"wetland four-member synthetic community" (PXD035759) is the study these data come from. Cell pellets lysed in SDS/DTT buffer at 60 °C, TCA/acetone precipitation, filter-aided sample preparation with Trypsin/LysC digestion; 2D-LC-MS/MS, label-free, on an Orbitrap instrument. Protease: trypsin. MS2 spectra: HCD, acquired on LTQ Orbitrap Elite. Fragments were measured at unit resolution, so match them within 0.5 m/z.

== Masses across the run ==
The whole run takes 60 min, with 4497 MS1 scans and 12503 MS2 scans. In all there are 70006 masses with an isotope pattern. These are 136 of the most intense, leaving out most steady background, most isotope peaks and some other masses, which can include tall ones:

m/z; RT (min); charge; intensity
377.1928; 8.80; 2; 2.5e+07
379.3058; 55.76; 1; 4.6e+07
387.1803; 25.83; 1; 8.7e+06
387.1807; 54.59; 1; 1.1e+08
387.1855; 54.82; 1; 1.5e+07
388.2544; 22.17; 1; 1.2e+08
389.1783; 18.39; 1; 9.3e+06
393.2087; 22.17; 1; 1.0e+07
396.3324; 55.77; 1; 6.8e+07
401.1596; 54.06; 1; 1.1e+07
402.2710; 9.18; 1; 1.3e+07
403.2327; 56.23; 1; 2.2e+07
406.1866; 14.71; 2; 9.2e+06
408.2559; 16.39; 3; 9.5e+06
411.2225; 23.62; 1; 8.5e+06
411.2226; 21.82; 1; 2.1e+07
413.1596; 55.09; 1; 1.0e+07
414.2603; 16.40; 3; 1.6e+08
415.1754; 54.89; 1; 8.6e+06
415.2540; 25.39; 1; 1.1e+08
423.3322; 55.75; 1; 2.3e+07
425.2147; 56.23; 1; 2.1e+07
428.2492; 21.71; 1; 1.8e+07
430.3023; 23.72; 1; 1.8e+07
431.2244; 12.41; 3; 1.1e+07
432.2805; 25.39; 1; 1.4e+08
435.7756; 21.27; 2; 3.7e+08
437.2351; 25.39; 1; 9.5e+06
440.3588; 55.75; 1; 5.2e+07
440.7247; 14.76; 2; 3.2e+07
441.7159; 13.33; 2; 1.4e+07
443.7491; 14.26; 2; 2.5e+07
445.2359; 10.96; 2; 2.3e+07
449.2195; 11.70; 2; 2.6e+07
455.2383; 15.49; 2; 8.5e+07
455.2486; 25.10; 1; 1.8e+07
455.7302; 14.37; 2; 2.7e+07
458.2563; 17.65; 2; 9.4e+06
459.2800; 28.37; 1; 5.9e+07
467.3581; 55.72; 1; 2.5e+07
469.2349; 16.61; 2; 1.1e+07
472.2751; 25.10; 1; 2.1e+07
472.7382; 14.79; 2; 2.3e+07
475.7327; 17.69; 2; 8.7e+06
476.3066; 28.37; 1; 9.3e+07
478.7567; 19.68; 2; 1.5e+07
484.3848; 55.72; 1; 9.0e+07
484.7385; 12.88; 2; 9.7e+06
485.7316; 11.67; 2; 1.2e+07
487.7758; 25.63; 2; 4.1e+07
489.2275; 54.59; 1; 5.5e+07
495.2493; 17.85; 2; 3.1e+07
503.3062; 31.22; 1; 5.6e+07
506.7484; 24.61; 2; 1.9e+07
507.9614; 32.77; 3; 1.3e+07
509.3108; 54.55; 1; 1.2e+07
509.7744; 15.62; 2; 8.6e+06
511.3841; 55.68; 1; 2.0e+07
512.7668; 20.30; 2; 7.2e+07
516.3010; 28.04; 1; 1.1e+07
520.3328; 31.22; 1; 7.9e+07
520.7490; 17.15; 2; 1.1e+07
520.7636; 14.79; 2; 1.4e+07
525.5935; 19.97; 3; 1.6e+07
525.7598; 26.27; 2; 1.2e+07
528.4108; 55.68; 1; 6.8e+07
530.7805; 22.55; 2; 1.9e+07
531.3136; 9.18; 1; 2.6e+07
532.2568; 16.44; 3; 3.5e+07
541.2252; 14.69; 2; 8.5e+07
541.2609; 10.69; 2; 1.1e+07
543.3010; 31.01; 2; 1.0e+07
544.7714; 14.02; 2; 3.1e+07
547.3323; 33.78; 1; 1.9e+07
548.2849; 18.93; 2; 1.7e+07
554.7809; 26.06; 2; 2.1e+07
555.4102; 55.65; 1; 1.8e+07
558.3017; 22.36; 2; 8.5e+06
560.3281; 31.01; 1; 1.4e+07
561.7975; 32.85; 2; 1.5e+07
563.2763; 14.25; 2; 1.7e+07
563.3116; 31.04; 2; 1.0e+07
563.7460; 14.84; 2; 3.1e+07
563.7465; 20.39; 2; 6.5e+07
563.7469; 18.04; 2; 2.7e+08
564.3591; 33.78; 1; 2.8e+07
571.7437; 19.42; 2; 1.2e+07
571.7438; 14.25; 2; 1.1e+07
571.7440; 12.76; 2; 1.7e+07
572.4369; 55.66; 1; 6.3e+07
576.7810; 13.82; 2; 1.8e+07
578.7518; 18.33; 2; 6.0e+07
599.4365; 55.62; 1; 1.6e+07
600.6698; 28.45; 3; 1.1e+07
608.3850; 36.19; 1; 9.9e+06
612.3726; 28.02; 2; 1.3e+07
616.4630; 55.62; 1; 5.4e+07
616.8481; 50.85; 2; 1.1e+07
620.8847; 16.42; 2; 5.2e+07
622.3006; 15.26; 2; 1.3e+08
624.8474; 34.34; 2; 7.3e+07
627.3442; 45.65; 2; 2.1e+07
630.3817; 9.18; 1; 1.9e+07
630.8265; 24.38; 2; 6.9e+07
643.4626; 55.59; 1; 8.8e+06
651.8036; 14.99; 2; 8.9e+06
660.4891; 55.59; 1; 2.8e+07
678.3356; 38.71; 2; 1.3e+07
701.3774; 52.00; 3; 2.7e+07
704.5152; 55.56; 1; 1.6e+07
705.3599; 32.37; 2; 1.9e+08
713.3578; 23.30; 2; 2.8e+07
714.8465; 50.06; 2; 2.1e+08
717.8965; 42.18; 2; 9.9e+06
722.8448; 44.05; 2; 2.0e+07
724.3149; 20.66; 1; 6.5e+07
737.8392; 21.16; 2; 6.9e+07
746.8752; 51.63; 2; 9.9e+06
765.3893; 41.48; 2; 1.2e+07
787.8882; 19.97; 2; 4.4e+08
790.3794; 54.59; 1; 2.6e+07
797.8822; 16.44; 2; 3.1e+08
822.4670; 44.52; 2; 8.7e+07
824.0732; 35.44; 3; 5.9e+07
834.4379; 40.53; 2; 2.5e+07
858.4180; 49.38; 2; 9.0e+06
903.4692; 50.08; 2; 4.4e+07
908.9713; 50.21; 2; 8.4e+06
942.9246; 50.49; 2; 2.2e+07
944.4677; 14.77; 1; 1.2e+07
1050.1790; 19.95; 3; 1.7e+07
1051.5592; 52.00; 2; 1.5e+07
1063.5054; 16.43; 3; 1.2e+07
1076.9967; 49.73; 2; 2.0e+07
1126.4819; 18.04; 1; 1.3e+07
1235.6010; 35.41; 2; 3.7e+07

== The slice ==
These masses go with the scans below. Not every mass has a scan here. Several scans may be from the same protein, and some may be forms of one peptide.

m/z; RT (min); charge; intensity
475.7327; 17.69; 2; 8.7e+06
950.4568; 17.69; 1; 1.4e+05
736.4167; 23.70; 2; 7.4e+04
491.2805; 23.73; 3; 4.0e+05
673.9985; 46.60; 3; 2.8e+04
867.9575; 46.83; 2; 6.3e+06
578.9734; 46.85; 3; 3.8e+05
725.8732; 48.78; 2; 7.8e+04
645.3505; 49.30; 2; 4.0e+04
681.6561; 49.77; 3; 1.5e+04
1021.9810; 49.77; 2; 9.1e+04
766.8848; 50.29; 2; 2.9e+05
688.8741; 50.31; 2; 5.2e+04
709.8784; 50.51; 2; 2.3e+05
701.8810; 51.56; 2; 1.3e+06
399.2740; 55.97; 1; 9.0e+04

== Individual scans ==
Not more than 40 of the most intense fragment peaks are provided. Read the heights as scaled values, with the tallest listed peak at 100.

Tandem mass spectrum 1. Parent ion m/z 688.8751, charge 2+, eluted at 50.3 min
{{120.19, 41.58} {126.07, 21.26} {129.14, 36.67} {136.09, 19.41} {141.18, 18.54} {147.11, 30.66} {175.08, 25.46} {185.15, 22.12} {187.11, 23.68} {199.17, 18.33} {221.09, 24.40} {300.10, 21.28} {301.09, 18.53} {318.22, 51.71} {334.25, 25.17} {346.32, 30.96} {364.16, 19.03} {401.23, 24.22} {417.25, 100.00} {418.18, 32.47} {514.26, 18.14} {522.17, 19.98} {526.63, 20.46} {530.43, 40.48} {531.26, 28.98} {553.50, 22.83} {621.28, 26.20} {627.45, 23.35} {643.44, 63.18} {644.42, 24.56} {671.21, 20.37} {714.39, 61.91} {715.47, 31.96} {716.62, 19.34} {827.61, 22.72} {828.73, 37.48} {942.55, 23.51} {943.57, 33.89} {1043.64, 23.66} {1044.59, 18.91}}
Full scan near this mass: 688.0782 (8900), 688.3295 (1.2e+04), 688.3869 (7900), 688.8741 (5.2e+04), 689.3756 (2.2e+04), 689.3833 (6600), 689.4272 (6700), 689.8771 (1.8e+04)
Explained peaks: 147.11 (y1 +K) | 318.22 (y3 +NG) | 417.25 (y4 +V) | 530.43 (y5 +I) | 643.44 (y6 +L) | 714.39 (y7 +A) | 827.61 (y8 +L) | 1043.64 (y10 +TD) | 187.11 (b2 +AN[Deamidated]) | 334.25 (b3 +F) | 129.14 (y1-H2O) | 300.10 (y3-H2O) | 522.17 (a5 or y10^2+) | 942.55 (y9 or b9-H2O) | 120.19 (imm. F) | 418.18 (y4 M+1) | 644.42 (y6 M+1) | 715.47 (y7 M+1) | 1044.59 (y10 M+1)
Leading candidate: AN[Deamidated]FTDLALIVNGK (98%)
Source protein: Extracellular solute-binding protein family 1 (Ccel_0145, B8I4H9)

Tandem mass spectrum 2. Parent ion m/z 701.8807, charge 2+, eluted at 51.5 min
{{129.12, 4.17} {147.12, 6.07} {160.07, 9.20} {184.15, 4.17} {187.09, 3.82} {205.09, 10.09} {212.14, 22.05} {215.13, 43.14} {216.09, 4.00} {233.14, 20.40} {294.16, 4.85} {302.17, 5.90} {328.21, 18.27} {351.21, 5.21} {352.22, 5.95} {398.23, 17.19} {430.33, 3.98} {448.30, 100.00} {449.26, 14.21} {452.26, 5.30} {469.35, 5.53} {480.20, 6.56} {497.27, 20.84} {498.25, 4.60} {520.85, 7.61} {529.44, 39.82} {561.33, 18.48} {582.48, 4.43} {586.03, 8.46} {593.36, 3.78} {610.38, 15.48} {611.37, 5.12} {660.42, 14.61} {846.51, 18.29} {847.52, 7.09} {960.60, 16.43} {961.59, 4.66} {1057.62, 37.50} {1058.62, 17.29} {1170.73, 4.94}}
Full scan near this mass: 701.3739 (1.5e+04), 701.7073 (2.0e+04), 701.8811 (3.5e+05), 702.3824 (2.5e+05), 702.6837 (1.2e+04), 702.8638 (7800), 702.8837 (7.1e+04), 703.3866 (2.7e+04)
Explained peaks: 147.12 (y1 +K) | 294.16 (y2 +F) | 351.21 (y3 +G) | 448.30 (y4 +P) | 561.33 (y5 +I) | 660.42 (y6 +V) | 846.51 (y7 +W) | 960.60 (y8 +N) | 1057.62 (y9 +P) | 529.44 (y9^2+) | 1170.73 (y10 +L) | 586.03 (y10^2+) | 233.14 (b2 +MT) | 129.12 (y1-H2O) | 430.33 (y4-H2O) | 215.13 (b2-H2O) | 328.21 (b3-H2O) | 205.09 (a2) | 449.26 (y4 M+1) | 847.52 (y7 M+1) | 961.59 (y8 M+1) | 1058.62 (y9 M+1)
Leading candidate: MTLPNWVIPGFK (99%)
Source protein: Extracellular solute-binding protein family 1 (Ccel_0145, B8I4H9)

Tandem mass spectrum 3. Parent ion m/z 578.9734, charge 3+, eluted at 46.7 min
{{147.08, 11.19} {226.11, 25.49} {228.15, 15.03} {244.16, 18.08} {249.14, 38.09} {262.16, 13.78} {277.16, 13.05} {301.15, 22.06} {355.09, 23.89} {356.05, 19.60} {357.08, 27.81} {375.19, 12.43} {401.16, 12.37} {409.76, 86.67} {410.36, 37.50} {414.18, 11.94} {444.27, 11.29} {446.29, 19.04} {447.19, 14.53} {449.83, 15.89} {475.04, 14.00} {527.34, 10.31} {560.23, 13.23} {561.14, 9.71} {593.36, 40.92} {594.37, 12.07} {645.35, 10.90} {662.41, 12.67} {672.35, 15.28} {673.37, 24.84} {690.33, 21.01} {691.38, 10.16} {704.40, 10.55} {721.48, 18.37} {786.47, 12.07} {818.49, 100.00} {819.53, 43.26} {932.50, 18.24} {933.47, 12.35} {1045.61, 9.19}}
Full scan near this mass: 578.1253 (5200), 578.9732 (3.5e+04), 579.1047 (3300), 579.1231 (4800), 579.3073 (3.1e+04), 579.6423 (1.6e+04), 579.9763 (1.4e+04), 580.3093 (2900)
Explained peaks: 147.08 (y1 +K) | 262.16 (y2 +D) | 375.19 (y3 +L) | 446.29 (y4 +A) | 593.36 (y5 +F) | 721.48 (y6 +Q) | 818.49 (y7 +P) | 409.76 (y7^2+) | 932.50 (y8 +N) | 1045.61 (y9 +L) | 277.16 (b2 +LY) | 690.33 (b6) | 645.35 (b11^2+) | 244.16 (y2-H2O) | 704.40 (y6-NH3) | 560.23 (b5-NH3) | 249.14 (a2) | 662.41 (a6) | 594.37 (y5 M+1) | 691.38 (b6 M+1) | 819.53 (y7 M+1) | 933.47 (y8 M+1)
Leading candidate: LYNEGILNPQFALDK (99%)
Source protein: Extracellular solute-binding protein family 1 (Ccel_0145, B8I4H9)

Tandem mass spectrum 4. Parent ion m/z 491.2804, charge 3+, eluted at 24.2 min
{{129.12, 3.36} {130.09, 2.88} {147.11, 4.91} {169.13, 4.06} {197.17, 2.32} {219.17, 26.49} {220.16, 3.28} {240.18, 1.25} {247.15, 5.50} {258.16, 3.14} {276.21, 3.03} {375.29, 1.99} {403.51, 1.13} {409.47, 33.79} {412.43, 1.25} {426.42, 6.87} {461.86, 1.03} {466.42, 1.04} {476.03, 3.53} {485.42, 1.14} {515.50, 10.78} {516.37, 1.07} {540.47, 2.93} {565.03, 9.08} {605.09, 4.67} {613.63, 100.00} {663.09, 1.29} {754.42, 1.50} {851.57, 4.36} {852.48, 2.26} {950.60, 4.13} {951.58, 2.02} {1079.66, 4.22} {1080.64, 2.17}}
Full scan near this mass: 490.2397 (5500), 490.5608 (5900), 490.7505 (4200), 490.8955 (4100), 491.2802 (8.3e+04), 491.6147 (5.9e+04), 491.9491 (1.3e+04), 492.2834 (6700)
Explained peaks: 147.11 (y1 +K) | 276.21 (y2 +E) | 375.29 (y3 +V) | 515.50 (y8^2+) | 565.03 (y9^2+ +V) | 613.63 (y10^2+ +P) | 409.47 (y10^3+) | 247.15 (b2 +FV) | 129.12 (y1-H2O) | 258.16 (y2-H2O) | 950.60 (b8-H2O) | 476.03 (b8-H2O^2+) | 1079.66 (b9-H2O) | 540.47 (b9-H2O^2+) | 219.17 (a2)
Leading candidate: FVPVLRQQEVEK (99%)
Source protein: Extracellular solute-binding protein family 1 (Ccel_0145, B8I4H9)

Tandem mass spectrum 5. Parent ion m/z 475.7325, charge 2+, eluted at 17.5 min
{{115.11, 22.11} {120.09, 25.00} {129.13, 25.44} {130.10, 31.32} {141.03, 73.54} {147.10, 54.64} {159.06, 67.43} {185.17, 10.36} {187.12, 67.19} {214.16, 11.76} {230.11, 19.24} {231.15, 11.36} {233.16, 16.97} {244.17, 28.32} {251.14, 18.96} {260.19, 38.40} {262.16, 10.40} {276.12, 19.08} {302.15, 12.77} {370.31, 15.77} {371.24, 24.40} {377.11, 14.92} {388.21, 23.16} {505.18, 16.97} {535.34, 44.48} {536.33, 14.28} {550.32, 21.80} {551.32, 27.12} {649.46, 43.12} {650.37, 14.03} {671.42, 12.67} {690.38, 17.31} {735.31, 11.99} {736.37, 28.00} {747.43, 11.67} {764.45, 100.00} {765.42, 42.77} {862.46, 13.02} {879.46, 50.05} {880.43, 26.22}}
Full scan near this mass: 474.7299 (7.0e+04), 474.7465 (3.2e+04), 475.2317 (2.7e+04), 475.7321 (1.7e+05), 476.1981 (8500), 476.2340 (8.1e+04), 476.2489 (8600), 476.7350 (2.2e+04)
Explained peaks: 147.10 (y1 +K) | 260.19 (y2 +I) | 388.21 (y3 +Q) | 535.34 (y4 +F) | 649.46 (y5 +N) | 764.45 (y6 +D) | 879.46 (y7 +D) | 187.12 (b2 +AD) | 302.15 (b3 +D) | 129.13 (y1-H2O) | 130.10 (y1-NH3) | 370.31 (y3-H2O) | 371.24 (y3-NH3) | 747.43 (y6-NH3) | 862.46 (y7-NH3) | 159.06 (a2) | 120.09 (imm. F) | 536.33 (y4 M+1) | 650.37 (y5 M+1) | 765.42 (y6 M+1) | 880.43 (y7 M+1)
Leading candidate: ADDNFQIK (99%)
Source protein: Extracellular solute-binding protein family 1 (Ccel_0145, B8I4H9)

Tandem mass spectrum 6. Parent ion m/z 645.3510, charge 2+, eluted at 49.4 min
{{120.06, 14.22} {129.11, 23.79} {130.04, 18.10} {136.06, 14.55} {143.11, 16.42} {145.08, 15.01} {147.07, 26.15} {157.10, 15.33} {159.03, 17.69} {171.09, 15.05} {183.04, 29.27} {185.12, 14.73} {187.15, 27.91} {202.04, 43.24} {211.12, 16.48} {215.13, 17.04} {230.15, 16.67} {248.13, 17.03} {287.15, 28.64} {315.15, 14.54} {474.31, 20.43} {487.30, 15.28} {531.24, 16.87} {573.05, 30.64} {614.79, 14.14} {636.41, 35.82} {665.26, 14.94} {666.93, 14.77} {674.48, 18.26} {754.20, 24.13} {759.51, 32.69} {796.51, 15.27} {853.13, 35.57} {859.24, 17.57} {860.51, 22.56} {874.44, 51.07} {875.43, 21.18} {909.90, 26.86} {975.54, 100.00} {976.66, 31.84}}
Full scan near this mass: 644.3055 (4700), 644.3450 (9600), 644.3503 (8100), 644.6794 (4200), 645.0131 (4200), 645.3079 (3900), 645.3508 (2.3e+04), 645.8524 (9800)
Explained peaks: 147.07 (y1 +K) | 248.13 (y2 +T) | 474.31 (y4 +LL) | 759.51 (y7 +LGD) | 874.44 (y8 +D) | 975.54 (y9 +T) | 573.05 (y11^2+ +GL) | 145.08 (b2 +SG) | 202.04 (b3 +G) | 315.15 (b4 +L) | 531.24 (b6 +TD) | 129.11 (y1-H2O) | 230.15 (y2-H2O) | 287.15 (a4) | 636.41 (p-H2O^2+) | 875.43 (y8 M+1) | 976.66 (y9 M+1)
Leading candidate: SGGLTDLGDLLTK (99%)
Source protein: Extracellular solute-binding protein family 1 (Ccel_0145, B8I4H9)

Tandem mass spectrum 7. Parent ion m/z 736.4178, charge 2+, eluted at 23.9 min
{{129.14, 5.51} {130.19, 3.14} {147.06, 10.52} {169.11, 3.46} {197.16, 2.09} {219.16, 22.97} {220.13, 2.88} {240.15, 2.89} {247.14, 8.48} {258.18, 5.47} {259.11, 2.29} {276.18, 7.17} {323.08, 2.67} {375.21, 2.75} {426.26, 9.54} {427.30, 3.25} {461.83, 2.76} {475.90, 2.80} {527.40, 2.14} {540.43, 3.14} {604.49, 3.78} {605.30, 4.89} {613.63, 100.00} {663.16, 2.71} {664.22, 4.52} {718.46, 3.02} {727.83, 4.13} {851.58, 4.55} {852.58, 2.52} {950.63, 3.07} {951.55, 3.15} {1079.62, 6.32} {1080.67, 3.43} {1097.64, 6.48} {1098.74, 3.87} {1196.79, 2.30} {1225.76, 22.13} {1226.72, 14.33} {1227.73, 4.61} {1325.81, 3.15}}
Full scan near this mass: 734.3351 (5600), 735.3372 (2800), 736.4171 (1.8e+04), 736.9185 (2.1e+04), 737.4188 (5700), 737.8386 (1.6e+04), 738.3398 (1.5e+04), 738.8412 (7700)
The same neutral mass as scan 4, at another charge and at about the same time. The peaks in common include scan 4's b2, y1, y2, y3 and y10^2+.
Explained peaks: 147.06 (y1 +K) | 276.18 (y2 +E) | 375.21 (y3 +V) | 1225.76 (y10) | 613.63 (y10^2+) | 247.14 (b2 +FV) | 1097.64 (b9) | 1196.79 (b10 +V) | 1325.81 (b11 +E) | 129.14 (y1-H2O) | 258.18 (y2-H2O) | 426.26 (b4-NH3) | 950.63 (b8-H2O) | 951.55 (b8-NH3) | 1079.62 (b9-H2O) | 219.16 (a2) | 427.30 (b4-NH3 M+1) | 1098.74 (b9 M+1) | 1226.72 (y10 M+1)
Leading candidate: FVPVLRQQEVEK (90%)
Source protein: Extracellular solute-binding protein family 1 (Ccel_0145, B8I4H9)

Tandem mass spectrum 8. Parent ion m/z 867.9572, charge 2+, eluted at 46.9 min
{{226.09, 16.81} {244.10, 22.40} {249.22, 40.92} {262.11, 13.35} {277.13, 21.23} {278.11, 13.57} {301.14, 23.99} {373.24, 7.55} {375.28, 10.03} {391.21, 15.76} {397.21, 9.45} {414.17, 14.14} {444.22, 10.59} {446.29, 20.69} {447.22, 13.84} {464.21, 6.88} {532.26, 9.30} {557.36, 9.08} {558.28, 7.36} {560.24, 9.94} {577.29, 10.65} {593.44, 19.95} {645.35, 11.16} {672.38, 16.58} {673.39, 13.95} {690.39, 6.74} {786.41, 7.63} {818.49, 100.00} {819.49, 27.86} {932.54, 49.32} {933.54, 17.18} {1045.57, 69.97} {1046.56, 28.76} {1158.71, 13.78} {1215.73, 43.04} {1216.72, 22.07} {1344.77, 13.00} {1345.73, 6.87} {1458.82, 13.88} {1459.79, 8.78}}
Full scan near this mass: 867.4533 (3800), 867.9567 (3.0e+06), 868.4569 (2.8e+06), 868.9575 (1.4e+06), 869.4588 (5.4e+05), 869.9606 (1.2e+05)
The same neutral mass as scan 3, at another charge and at about the same time. Shared peaks include that scan's b6, y2, y3, y4, y5, y7, y8 and y9.
Explained peaks: 262.11 (y2 +DK) | 375.28 (y3 +L) | 446.29 (y4 +A) | 593.44 (y5 +F) | 818.49 (y7 +PQ) | 932.54 (y8 +N) | 1045.57 (y9 +L) | 1158.71 (y10 +I) | 1215.73 (y11 +G) | 1344.77 (y12 +E) | 1458.82 (y13 +N) | 277.13 (b2 +LY) | 391.21 (b3 +N) | 577.29 (b5 +EG) | 690.39 (b6 +I) | 244.10 (y2-H2O) | 373.24 (b3-H2O) | 560.24 (b5-NH3) | 672.38 (b6-H2O) | 786.41 (b7-NH3) | 249.22 (a2) | 819.49 (y7 M+1) | 933.54 (y8 M+1) | 1046.56 (y9 M+1) | 1216.72 (y11 M+1) | 1345.73 (y12 M+1) | 1459.79 (y13 M+1)
Leading candidate: LYNEGILNPQFALDK (99%)
Source protein: Extracellular solute-binding protein family 1 (Ccel_0145, B8I4H9)

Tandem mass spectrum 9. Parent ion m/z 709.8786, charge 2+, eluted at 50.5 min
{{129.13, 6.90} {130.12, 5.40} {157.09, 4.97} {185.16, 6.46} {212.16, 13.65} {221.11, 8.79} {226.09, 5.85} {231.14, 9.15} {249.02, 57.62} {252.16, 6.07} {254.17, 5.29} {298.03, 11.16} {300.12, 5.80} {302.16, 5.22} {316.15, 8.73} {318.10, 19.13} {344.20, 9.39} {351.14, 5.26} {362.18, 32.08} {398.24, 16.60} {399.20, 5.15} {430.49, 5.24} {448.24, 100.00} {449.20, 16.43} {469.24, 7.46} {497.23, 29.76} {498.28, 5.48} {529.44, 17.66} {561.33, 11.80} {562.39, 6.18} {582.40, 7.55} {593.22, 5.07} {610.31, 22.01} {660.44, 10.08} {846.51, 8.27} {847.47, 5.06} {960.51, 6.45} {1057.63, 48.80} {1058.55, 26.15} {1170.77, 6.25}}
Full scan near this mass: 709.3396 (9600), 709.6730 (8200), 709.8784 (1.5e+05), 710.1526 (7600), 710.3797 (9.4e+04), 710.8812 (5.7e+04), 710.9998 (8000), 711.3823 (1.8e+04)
Relative to scan 2, the neutral mass is about 16.00 Da heavier. Shared peaks include that scan's y4, y5, y6, y7, y8, y9, y9^2+ and y10. Shifted by that mass: scan 2's b2 to 249.02.
Explained peaks: 351.14 (y3 +GFK) | 448.24 (y4 +P) | 561.33 (y5 +I) | 660.44 (y6 +V) | 846.51 (y7 +W) | 960.51 (y8 +N) | 1057.63 (y9 +P) | 529.44 (y9^2+) | 1170.77 (y10 +L) | 249.02 (b2 +M[Oxidation]T) | 362.18 (b3 +L) | 129.13 (y1-H2O) | 231.14 (b2-H2O) | 344.20 (b3-H2O) | 221.11 (a2) | 449.20 (y4 M+1) | 847.47 (y7 M+1) | 1058.55 (y9 M+1)
Leading candidate: M[Oxidation]TLPNWVIPGFK (99%)
Source protein: Extracellular solute-binding protein family 1 (Ccel_0145, B8I4H9)

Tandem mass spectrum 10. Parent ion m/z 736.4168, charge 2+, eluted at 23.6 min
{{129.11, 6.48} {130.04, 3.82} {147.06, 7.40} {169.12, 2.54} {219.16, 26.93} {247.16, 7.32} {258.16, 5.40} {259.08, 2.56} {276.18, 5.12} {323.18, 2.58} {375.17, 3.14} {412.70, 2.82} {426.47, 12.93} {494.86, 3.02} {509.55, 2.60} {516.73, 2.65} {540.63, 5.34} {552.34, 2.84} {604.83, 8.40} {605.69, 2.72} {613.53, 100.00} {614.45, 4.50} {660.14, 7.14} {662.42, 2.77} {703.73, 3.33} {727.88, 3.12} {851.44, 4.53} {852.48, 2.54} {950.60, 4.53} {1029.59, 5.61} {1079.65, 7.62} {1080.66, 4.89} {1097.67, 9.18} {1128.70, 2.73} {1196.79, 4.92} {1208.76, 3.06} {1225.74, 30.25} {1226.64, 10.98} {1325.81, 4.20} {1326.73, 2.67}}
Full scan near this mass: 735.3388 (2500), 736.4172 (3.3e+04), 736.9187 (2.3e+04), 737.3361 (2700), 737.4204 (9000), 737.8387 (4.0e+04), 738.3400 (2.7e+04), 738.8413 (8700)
The same neutral mass as scan 4, in a different charge state. The peaks in common include scan 4's b2, y1, y2, y3 and y10^2+.
Explained peaks: 147.06 (y1 +K) | 276.18 (y2 +E) | 375.17 (y3 +V) | 1029.59 (y8) | 1128.70 (y9 +V) | 1225.74 (y10 +P) | 613.53 (y10^2+) | 247.16 (b2 +FV) | 1097.67 (b9) | 1196.79 (b10 +V) | 1325.81 (b11 +E) | 129.11 (y1-H2O) | 258.16 (y2-H2O) | 1208.76 (y10-NH3) | 950.60 (b8-H2O) | 1079.65 (b9-H2O) | 219.16 (a2) | 604.83 (y10-H2O^2+ or y10-NH3^2+) | 1226.64 (y10 M+1) | 1326.73 (b11 M+1)
Leading candidate: FVPVLRQQEVEK (99%)
Source protein: Extracellular solute-binding protein family 1 (Ccel_0145, B8I4H9)

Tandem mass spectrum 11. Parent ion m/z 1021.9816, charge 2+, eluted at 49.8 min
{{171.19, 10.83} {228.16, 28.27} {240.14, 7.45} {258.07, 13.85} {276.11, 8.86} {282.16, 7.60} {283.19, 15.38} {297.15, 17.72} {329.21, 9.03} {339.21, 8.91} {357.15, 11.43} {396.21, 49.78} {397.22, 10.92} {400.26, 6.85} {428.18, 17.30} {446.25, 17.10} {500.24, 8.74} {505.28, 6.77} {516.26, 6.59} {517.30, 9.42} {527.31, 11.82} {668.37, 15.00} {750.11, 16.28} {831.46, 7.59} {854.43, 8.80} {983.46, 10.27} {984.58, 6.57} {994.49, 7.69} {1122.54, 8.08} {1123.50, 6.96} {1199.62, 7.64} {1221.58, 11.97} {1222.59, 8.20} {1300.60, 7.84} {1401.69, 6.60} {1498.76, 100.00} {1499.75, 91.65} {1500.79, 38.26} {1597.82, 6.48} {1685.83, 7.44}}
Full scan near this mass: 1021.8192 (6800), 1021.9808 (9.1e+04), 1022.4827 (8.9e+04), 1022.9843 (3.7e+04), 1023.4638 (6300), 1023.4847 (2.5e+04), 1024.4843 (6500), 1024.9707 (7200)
Explained peaks: 505.28 (y4) | 668.37 (y5 +Y) | 854.43 (y6 +W) | 983.46 (y7 +E) | 1199.62 (y9 +TD) | 1300.60 (y10 +T) | 1401.69 (y11 +T) | 1498.76 (y12 +P) | 750.11 (y12^2+) | 1597.82 (y13 +V) | 171.19 (b2 +AV) | 228.16 (b3 +G) | 446.25 (b5 +MS) | 428.18 (b5-H2O) | 527.31 (b6-H2O) | 517.30 (a6) | 984.58 (y7 M+1) | 1499.75 (y12 M+1)
Leading candidate: AVGMSVPTTTDEWYQVMK (99%)
Source protein: Extracellular solute-binding protein family 1 (Ccel_0145, B8I4H9)

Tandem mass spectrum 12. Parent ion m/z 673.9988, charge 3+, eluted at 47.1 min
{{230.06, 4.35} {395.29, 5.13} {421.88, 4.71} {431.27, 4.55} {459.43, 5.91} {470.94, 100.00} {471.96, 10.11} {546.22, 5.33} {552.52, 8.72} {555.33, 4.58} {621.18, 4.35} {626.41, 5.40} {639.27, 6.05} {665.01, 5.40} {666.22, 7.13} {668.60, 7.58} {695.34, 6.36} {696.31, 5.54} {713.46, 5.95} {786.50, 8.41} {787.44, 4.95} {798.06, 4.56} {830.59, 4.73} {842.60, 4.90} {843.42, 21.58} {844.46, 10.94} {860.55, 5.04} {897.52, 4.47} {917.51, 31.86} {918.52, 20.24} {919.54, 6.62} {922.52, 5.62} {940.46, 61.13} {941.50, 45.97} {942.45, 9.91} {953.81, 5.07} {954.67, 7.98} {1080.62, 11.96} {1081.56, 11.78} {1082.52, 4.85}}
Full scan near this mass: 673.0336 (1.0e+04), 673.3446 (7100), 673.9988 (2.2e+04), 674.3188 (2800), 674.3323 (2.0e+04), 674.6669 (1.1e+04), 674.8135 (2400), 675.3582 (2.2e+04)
Explained peaks: 395.29 (y3 +TFK) | 639.27 (y5 +ED) | 786.50 (y6 +F) | 843.42 (y7 +G) | 940.46 (y8 +P) | 470.94 (y8^2+) | 552.52 (y9^2+ +Y) | 555.33 (b5) | 626.41 (b6 +A) | 713.46 (b7 +S) | 860.55 (b8 +F) | 917.51 (b9 +G) | 459.43 (b9^2+) | 1080.62 (b10 +Y) | 922.52 (y8-H2O) | 695.34 (b7-H2O) | 787.44 (y6 M+1) | 844.46 (y7 M+1) | 918.52 (b9 M+1) | 941.50 (y8 M+1)
Leading candidate: KNIQAASFGYPGFEDTFK (99%)
Source protein: Extracellular solute-binding protein family 1 (Ccel_0145, B8I4H9)

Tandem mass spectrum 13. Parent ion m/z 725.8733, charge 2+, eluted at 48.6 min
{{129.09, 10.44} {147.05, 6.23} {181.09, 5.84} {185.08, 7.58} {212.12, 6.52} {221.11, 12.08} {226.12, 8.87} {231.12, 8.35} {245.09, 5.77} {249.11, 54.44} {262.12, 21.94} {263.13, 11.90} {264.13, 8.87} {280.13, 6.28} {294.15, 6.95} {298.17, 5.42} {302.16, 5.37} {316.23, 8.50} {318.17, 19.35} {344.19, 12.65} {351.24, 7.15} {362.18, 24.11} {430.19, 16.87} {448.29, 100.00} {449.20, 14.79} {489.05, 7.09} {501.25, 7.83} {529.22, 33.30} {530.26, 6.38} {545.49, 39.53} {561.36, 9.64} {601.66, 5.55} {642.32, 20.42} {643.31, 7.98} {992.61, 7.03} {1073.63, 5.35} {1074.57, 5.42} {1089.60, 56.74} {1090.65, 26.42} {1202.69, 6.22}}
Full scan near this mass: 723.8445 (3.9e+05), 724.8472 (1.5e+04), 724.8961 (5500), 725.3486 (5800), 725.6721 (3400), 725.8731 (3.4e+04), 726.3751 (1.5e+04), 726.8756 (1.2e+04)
Relative to scan 9, this peptide measures about 31.99 Da heavier. Recurring here: that scan's b2, b3, y3, y4 and y5. Shifted by that mass, divided by the ion's charge: that scan's y8 to 992.61, y9 to 1089.60, y9^2+ to 545.49, y10 to 1202.69.
Explained peaks: 147.05 (y1 +K) | 294.15 (y2 +F) | 351.24 (y3 +G) | 448.29 (y4 +P) | 561.36 (y5 +I) | 992.61 (y8 +NW[Dioxidation]V) | 1089.60 (y9 +P) | 545.49 (y9^2+) | 1202.69 (y10 +L) | 249.11 (b2 +M[Oxidation]T) | 362.18 (b3 +L) | 129.09 (y1-H2O) | 430.19 (y4-H2O) | 231.12 (b2-H2O) | 344.19 (b3-H2O) | 221.11 (a2) | 449.20 (y4 M+1) | 1090.65 (y9 M+1)
Leading candidate: M[Oxidation]TLPNW[Dioxidation]VIPGFK (85%); alternatively anything else (15%)
Source protein: Extracellular solute-binding protein family 1 (Ccel_0145, B8I4H9)

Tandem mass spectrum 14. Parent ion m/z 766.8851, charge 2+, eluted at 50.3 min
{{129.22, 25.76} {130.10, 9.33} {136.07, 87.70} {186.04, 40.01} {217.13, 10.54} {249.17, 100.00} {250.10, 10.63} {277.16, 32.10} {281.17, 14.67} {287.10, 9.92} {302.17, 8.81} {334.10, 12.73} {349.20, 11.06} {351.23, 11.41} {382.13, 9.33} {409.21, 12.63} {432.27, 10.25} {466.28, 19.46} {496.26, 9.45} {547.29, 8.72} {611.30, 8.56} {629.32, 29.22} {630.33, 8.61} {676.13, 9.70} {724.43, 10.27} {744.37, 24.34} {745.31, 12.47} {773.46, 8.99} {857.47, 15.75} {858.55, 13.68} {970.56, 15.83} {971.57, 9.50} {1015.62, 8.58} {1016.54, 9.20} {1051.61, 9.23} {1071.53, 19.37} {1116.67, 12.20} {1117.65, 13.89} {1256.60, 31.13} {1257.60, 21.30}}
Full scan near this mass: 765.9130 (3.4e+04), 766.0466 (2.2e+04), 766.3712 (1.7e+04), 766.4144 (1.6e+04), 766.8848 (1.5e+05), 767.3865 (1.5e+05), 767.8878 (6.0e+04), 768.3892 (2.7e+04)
Explained peaks: 281.17 (y2 +FD) | 409.21 (y3 +K) | 466.28 (y4 +G) | 629.32 (y5 +Y) | 744.37 (y6 +D) | 857.47 (y7 +L) | 970.56 (y8 +L) | 1071.53 (y9 +T) | 1256.60 (y11 +GQ) | 277.16 (b2 +YL) | 334.10 (b3 +G) | 611.30 (y5-H2O) | 249.17 (a2) | 630.33 (y5 M+1) | 745.31 (y6 M+1) | 971.57 (y8 M+1) | 1257.60 (y11 M+1)
Leading candidate: YLGQTLLDYGKFD (99%)
Source protein: Extracellular solute-binding protein family 1 (Ccel_0145, B8I4H9)

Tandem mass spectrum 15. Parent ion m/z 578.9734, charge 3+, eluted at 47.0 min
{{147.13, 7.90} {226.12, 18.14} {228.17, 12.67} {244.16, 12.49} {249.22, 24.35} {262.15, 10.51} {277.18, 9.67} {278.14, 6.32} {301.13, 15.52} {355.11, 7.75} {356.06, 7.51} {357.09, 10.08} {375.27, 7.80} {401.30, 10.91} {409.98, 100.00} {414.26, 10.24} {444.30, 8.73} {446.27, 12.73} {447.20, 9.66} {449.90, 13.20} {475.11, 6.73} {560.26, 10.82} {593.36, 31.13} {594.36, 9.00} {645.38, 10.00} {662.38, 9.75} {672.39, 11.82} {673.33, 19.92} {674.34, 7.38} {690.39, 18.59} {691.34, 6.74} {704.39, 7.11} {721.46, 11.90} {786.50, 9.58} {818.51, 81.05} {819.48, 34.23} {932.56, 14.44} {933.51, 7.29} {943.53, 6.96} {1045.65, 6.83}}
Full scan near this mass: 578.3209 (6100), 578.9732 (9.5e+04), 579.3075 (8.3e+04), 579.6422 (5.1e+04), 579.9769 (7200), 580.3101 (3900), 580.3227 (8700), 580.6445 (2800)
Same precursor as scan 3 and at about the same time. Shared peaks include that scan's y3, y4, y5, y6, y7, y7^2+, y8 and y9.
Explained peaks: 147.13 (y1 +K) | 262.15 (y2 +D) | 375.27 (y3 +L) | 446.27 (y4 +A) | 593.36 (y5 +F) | 721.46 (y6 +Q) | 818.51 (y7 +P) | 409.98 (y7^2+) | 932.56 (y8 +N) | 1045.65 (y9 +L) | 277.18 (b2 +LY) | 690.39 (b6) | 645.38 (b11^2+) | 244.16 (y2-H2O) | 704.39 (y6-NH3) | 560.26 (b5-NH3) | 249.22 (a2) | 662.38 (a6) | 673.33 (b6-NH3 or y12^2+) | 594.36 (y5 M+1) | 691.34 (b6 M+1) | 819.48 (y7 M+1) | 933.51 (y8 M+1)
Leading candidate: LYNEGILNPQFALDK (99%)
Source protein: Extracellular solute-binding protein family 1 (Ccel_0145, B8I4H9)

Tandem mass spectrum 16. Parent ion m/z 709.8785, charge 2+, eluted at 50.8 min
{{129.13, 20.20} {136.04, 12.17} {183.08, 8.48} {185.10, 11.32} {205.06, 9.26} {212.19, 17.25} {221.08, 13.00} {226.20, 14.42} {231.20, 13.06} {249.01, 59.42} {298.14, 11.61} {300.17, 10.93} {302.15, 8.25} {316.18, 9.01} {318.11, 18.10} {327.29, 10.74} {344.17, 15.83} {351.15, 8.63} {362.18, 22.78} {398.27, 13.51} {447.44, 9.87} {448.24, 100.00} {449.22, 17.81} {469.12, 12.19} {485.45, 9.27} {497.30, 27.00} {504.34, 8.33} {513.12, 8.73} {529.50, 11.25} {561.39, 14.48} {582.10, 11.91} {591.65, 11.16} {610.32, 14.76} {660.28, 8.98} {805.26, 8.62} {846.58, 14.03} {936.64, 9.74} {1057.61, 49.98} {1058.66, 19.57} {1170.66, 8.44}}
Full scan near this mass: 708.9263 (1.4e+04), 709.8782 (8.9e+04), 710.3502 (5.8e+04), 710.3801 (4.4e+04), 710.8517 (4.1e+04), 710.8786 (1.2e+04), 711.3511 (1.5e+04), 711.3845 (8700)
The same precursor as scan 9 and at about the same time. The peaks in common include that scan's y3, y4, y5, y6, y7, y9, y9^2+ and y10.
Explained peaks: 351.15 (y3 +GFK) | 448.24 (y4 +P) | 561.39 (y5 +I) | 660.28 (y6 +V) | 846.58 (y7 +W) | 1057.61 (y9 +PN) | 529.50 (y9^2+) | 1170.66 (y10 +L) | 249.01 (b2 +M[Oxidation]T) | 362.18 (b3 +L) | 129.13 (y1-H2O) | 231.20 (b2-H2O) | 344.17 (b3-H2O) | 221.08 (a2) | 449.22 (y4 M+1) | 1058.66 (y9 M+1)
Leading candidate: M[Oxidation]TLPNWVIPGFK (99%)
Source protein: Extracellular solute-binding protein family 1 (Ccel_0145, B8I4H9)

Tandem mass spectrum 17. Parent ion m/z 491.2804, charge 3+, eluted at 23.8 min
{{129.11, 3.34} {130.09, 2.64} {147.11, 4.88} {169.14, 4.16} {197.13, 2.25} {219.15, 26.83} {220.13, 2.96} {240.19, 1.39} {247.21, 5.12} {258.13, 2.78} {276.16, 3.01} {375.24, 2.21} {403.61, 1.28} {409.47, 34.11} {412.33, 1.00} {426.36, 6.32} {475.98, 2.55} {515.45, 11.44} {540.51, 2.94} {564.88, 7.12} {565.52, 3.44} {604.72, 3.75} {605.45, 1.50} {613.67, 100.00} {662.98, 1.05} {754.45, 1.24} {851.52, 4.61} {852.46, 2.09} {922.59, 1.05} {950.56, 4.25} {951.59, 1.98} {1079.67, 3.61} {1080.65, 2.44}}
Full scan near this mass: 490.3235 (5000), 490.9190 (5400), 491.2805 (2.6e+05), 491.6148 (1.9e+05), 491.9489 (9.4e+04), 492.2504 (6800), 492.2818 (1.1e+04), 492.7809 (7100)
The same precursor as scan 4 and at about the same time. Shared peaks include that scan's b2, y1, y2, y3, y8^2+, y9^2+, y10^2+ and y10^3+.
Explained peaks: 147.11 (y1 +K) | 276.16 (y2 +E) | 375.24 (y3 +V) | 515.45 (y8^2+) | 564.88 (y9^2+ +V) | 613.67 (y10^2+ +P) | 409.47 (y10^3+) | 247.21 (b2 +FV) | 129.11 (y1-H2O) | 258.13 (y2-H2O) | 950.56 (b8-H2O) | 475.98 (b8-H2O^2+) | 1079.67 (b9-H2O) | 540.51 (b9-H2O^2+) | 219.15 (a2) | 1080.65 (b9-H2O M+1)
Leading candidate: FVPVLRQQEVEK (99%)
Source protein: Extracellular solute-binding protein family 1 (Ccel_0145, B8I4H9)

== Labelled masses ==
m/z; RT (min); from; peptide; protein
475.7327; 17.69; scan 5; ADDNFQIK; Extracellular solute-binding protein family 1 (B8I4H9)
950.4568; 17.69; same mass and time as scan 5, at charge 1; ADDNFQIK; Extracellular solute-binding protein family 1 (B8I4H9)
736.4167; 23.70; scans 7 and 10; FVPVLRQQEVEK; Extracellular solute-binding protein family 1 (B8I4H9)
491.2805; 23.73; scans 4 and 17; FVPVLRQQEVEK; Extracellular solute-binding protein family 1 (B8I4H9)
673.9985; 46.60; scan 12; KNIQAASFGYPGFEDTFK; Extracellular solute-binding protein family 1 (B8I4H9)
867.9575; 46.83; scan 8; LYNEGILNPQFALDK; Extracellular solute-binding protein family 1 (B8I4H9)
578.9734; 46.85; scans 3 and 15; LYNEGILNPQFALDK; Extracellular solute-binding protein family 1 (B8I4H9)
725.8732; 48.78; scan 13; M[Oxidation]TLPNW[Dioxidation]VIPGFK; Extracellular solute-binding protein family 1 (B8I4H9)
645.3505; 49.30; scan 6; SGGLTDLGDLLTK; Extracellular solute-binding protein family 1 (B8I4H9)
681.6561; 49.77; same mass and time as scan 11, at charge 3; AVGMSVPTTTDEWYQVMK; Extracellular solute-binding protein family 1 (B8I4H9)
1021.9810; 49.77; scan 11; AVGMSVPTTTDEWYQVMK; Extracellular solute-binding protein family 1 (B8I4H9)
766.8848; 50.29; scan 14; YLGQTLLDYGKFD; Extracellular solute-binding protein family 1 (B8I4H9)
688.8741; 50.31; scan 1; AN[Deamidated]FTDLALIVNGK; Extracellular solute-binding protein family 1 (B8I4H9)
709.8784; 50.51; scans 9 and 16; M[Oxidation]TLPNWVIPGFK; Extracellular solute-binding protein family 1 (B8I4H9)
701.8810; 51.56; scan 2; MTLPNWVIPGFK; Extracellular solute-binding protein family 1 (B8I4H9)
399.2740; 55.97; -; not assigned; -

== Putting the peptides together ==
- Scans 1, 2, 3, 4, 5, 6, 7, 8, 9, 10, 11, 12, 13, 14, 15, 16 and 17: 9 peptides of Extracellular solute-binding protein family 1 (Ccel_0145, B8I4H9). These scans cover residues 67-74, 90-101, 129-141, 149-161, 188-205, 252-263, 272-286, 415-427 and 434-451 of its 530 residues.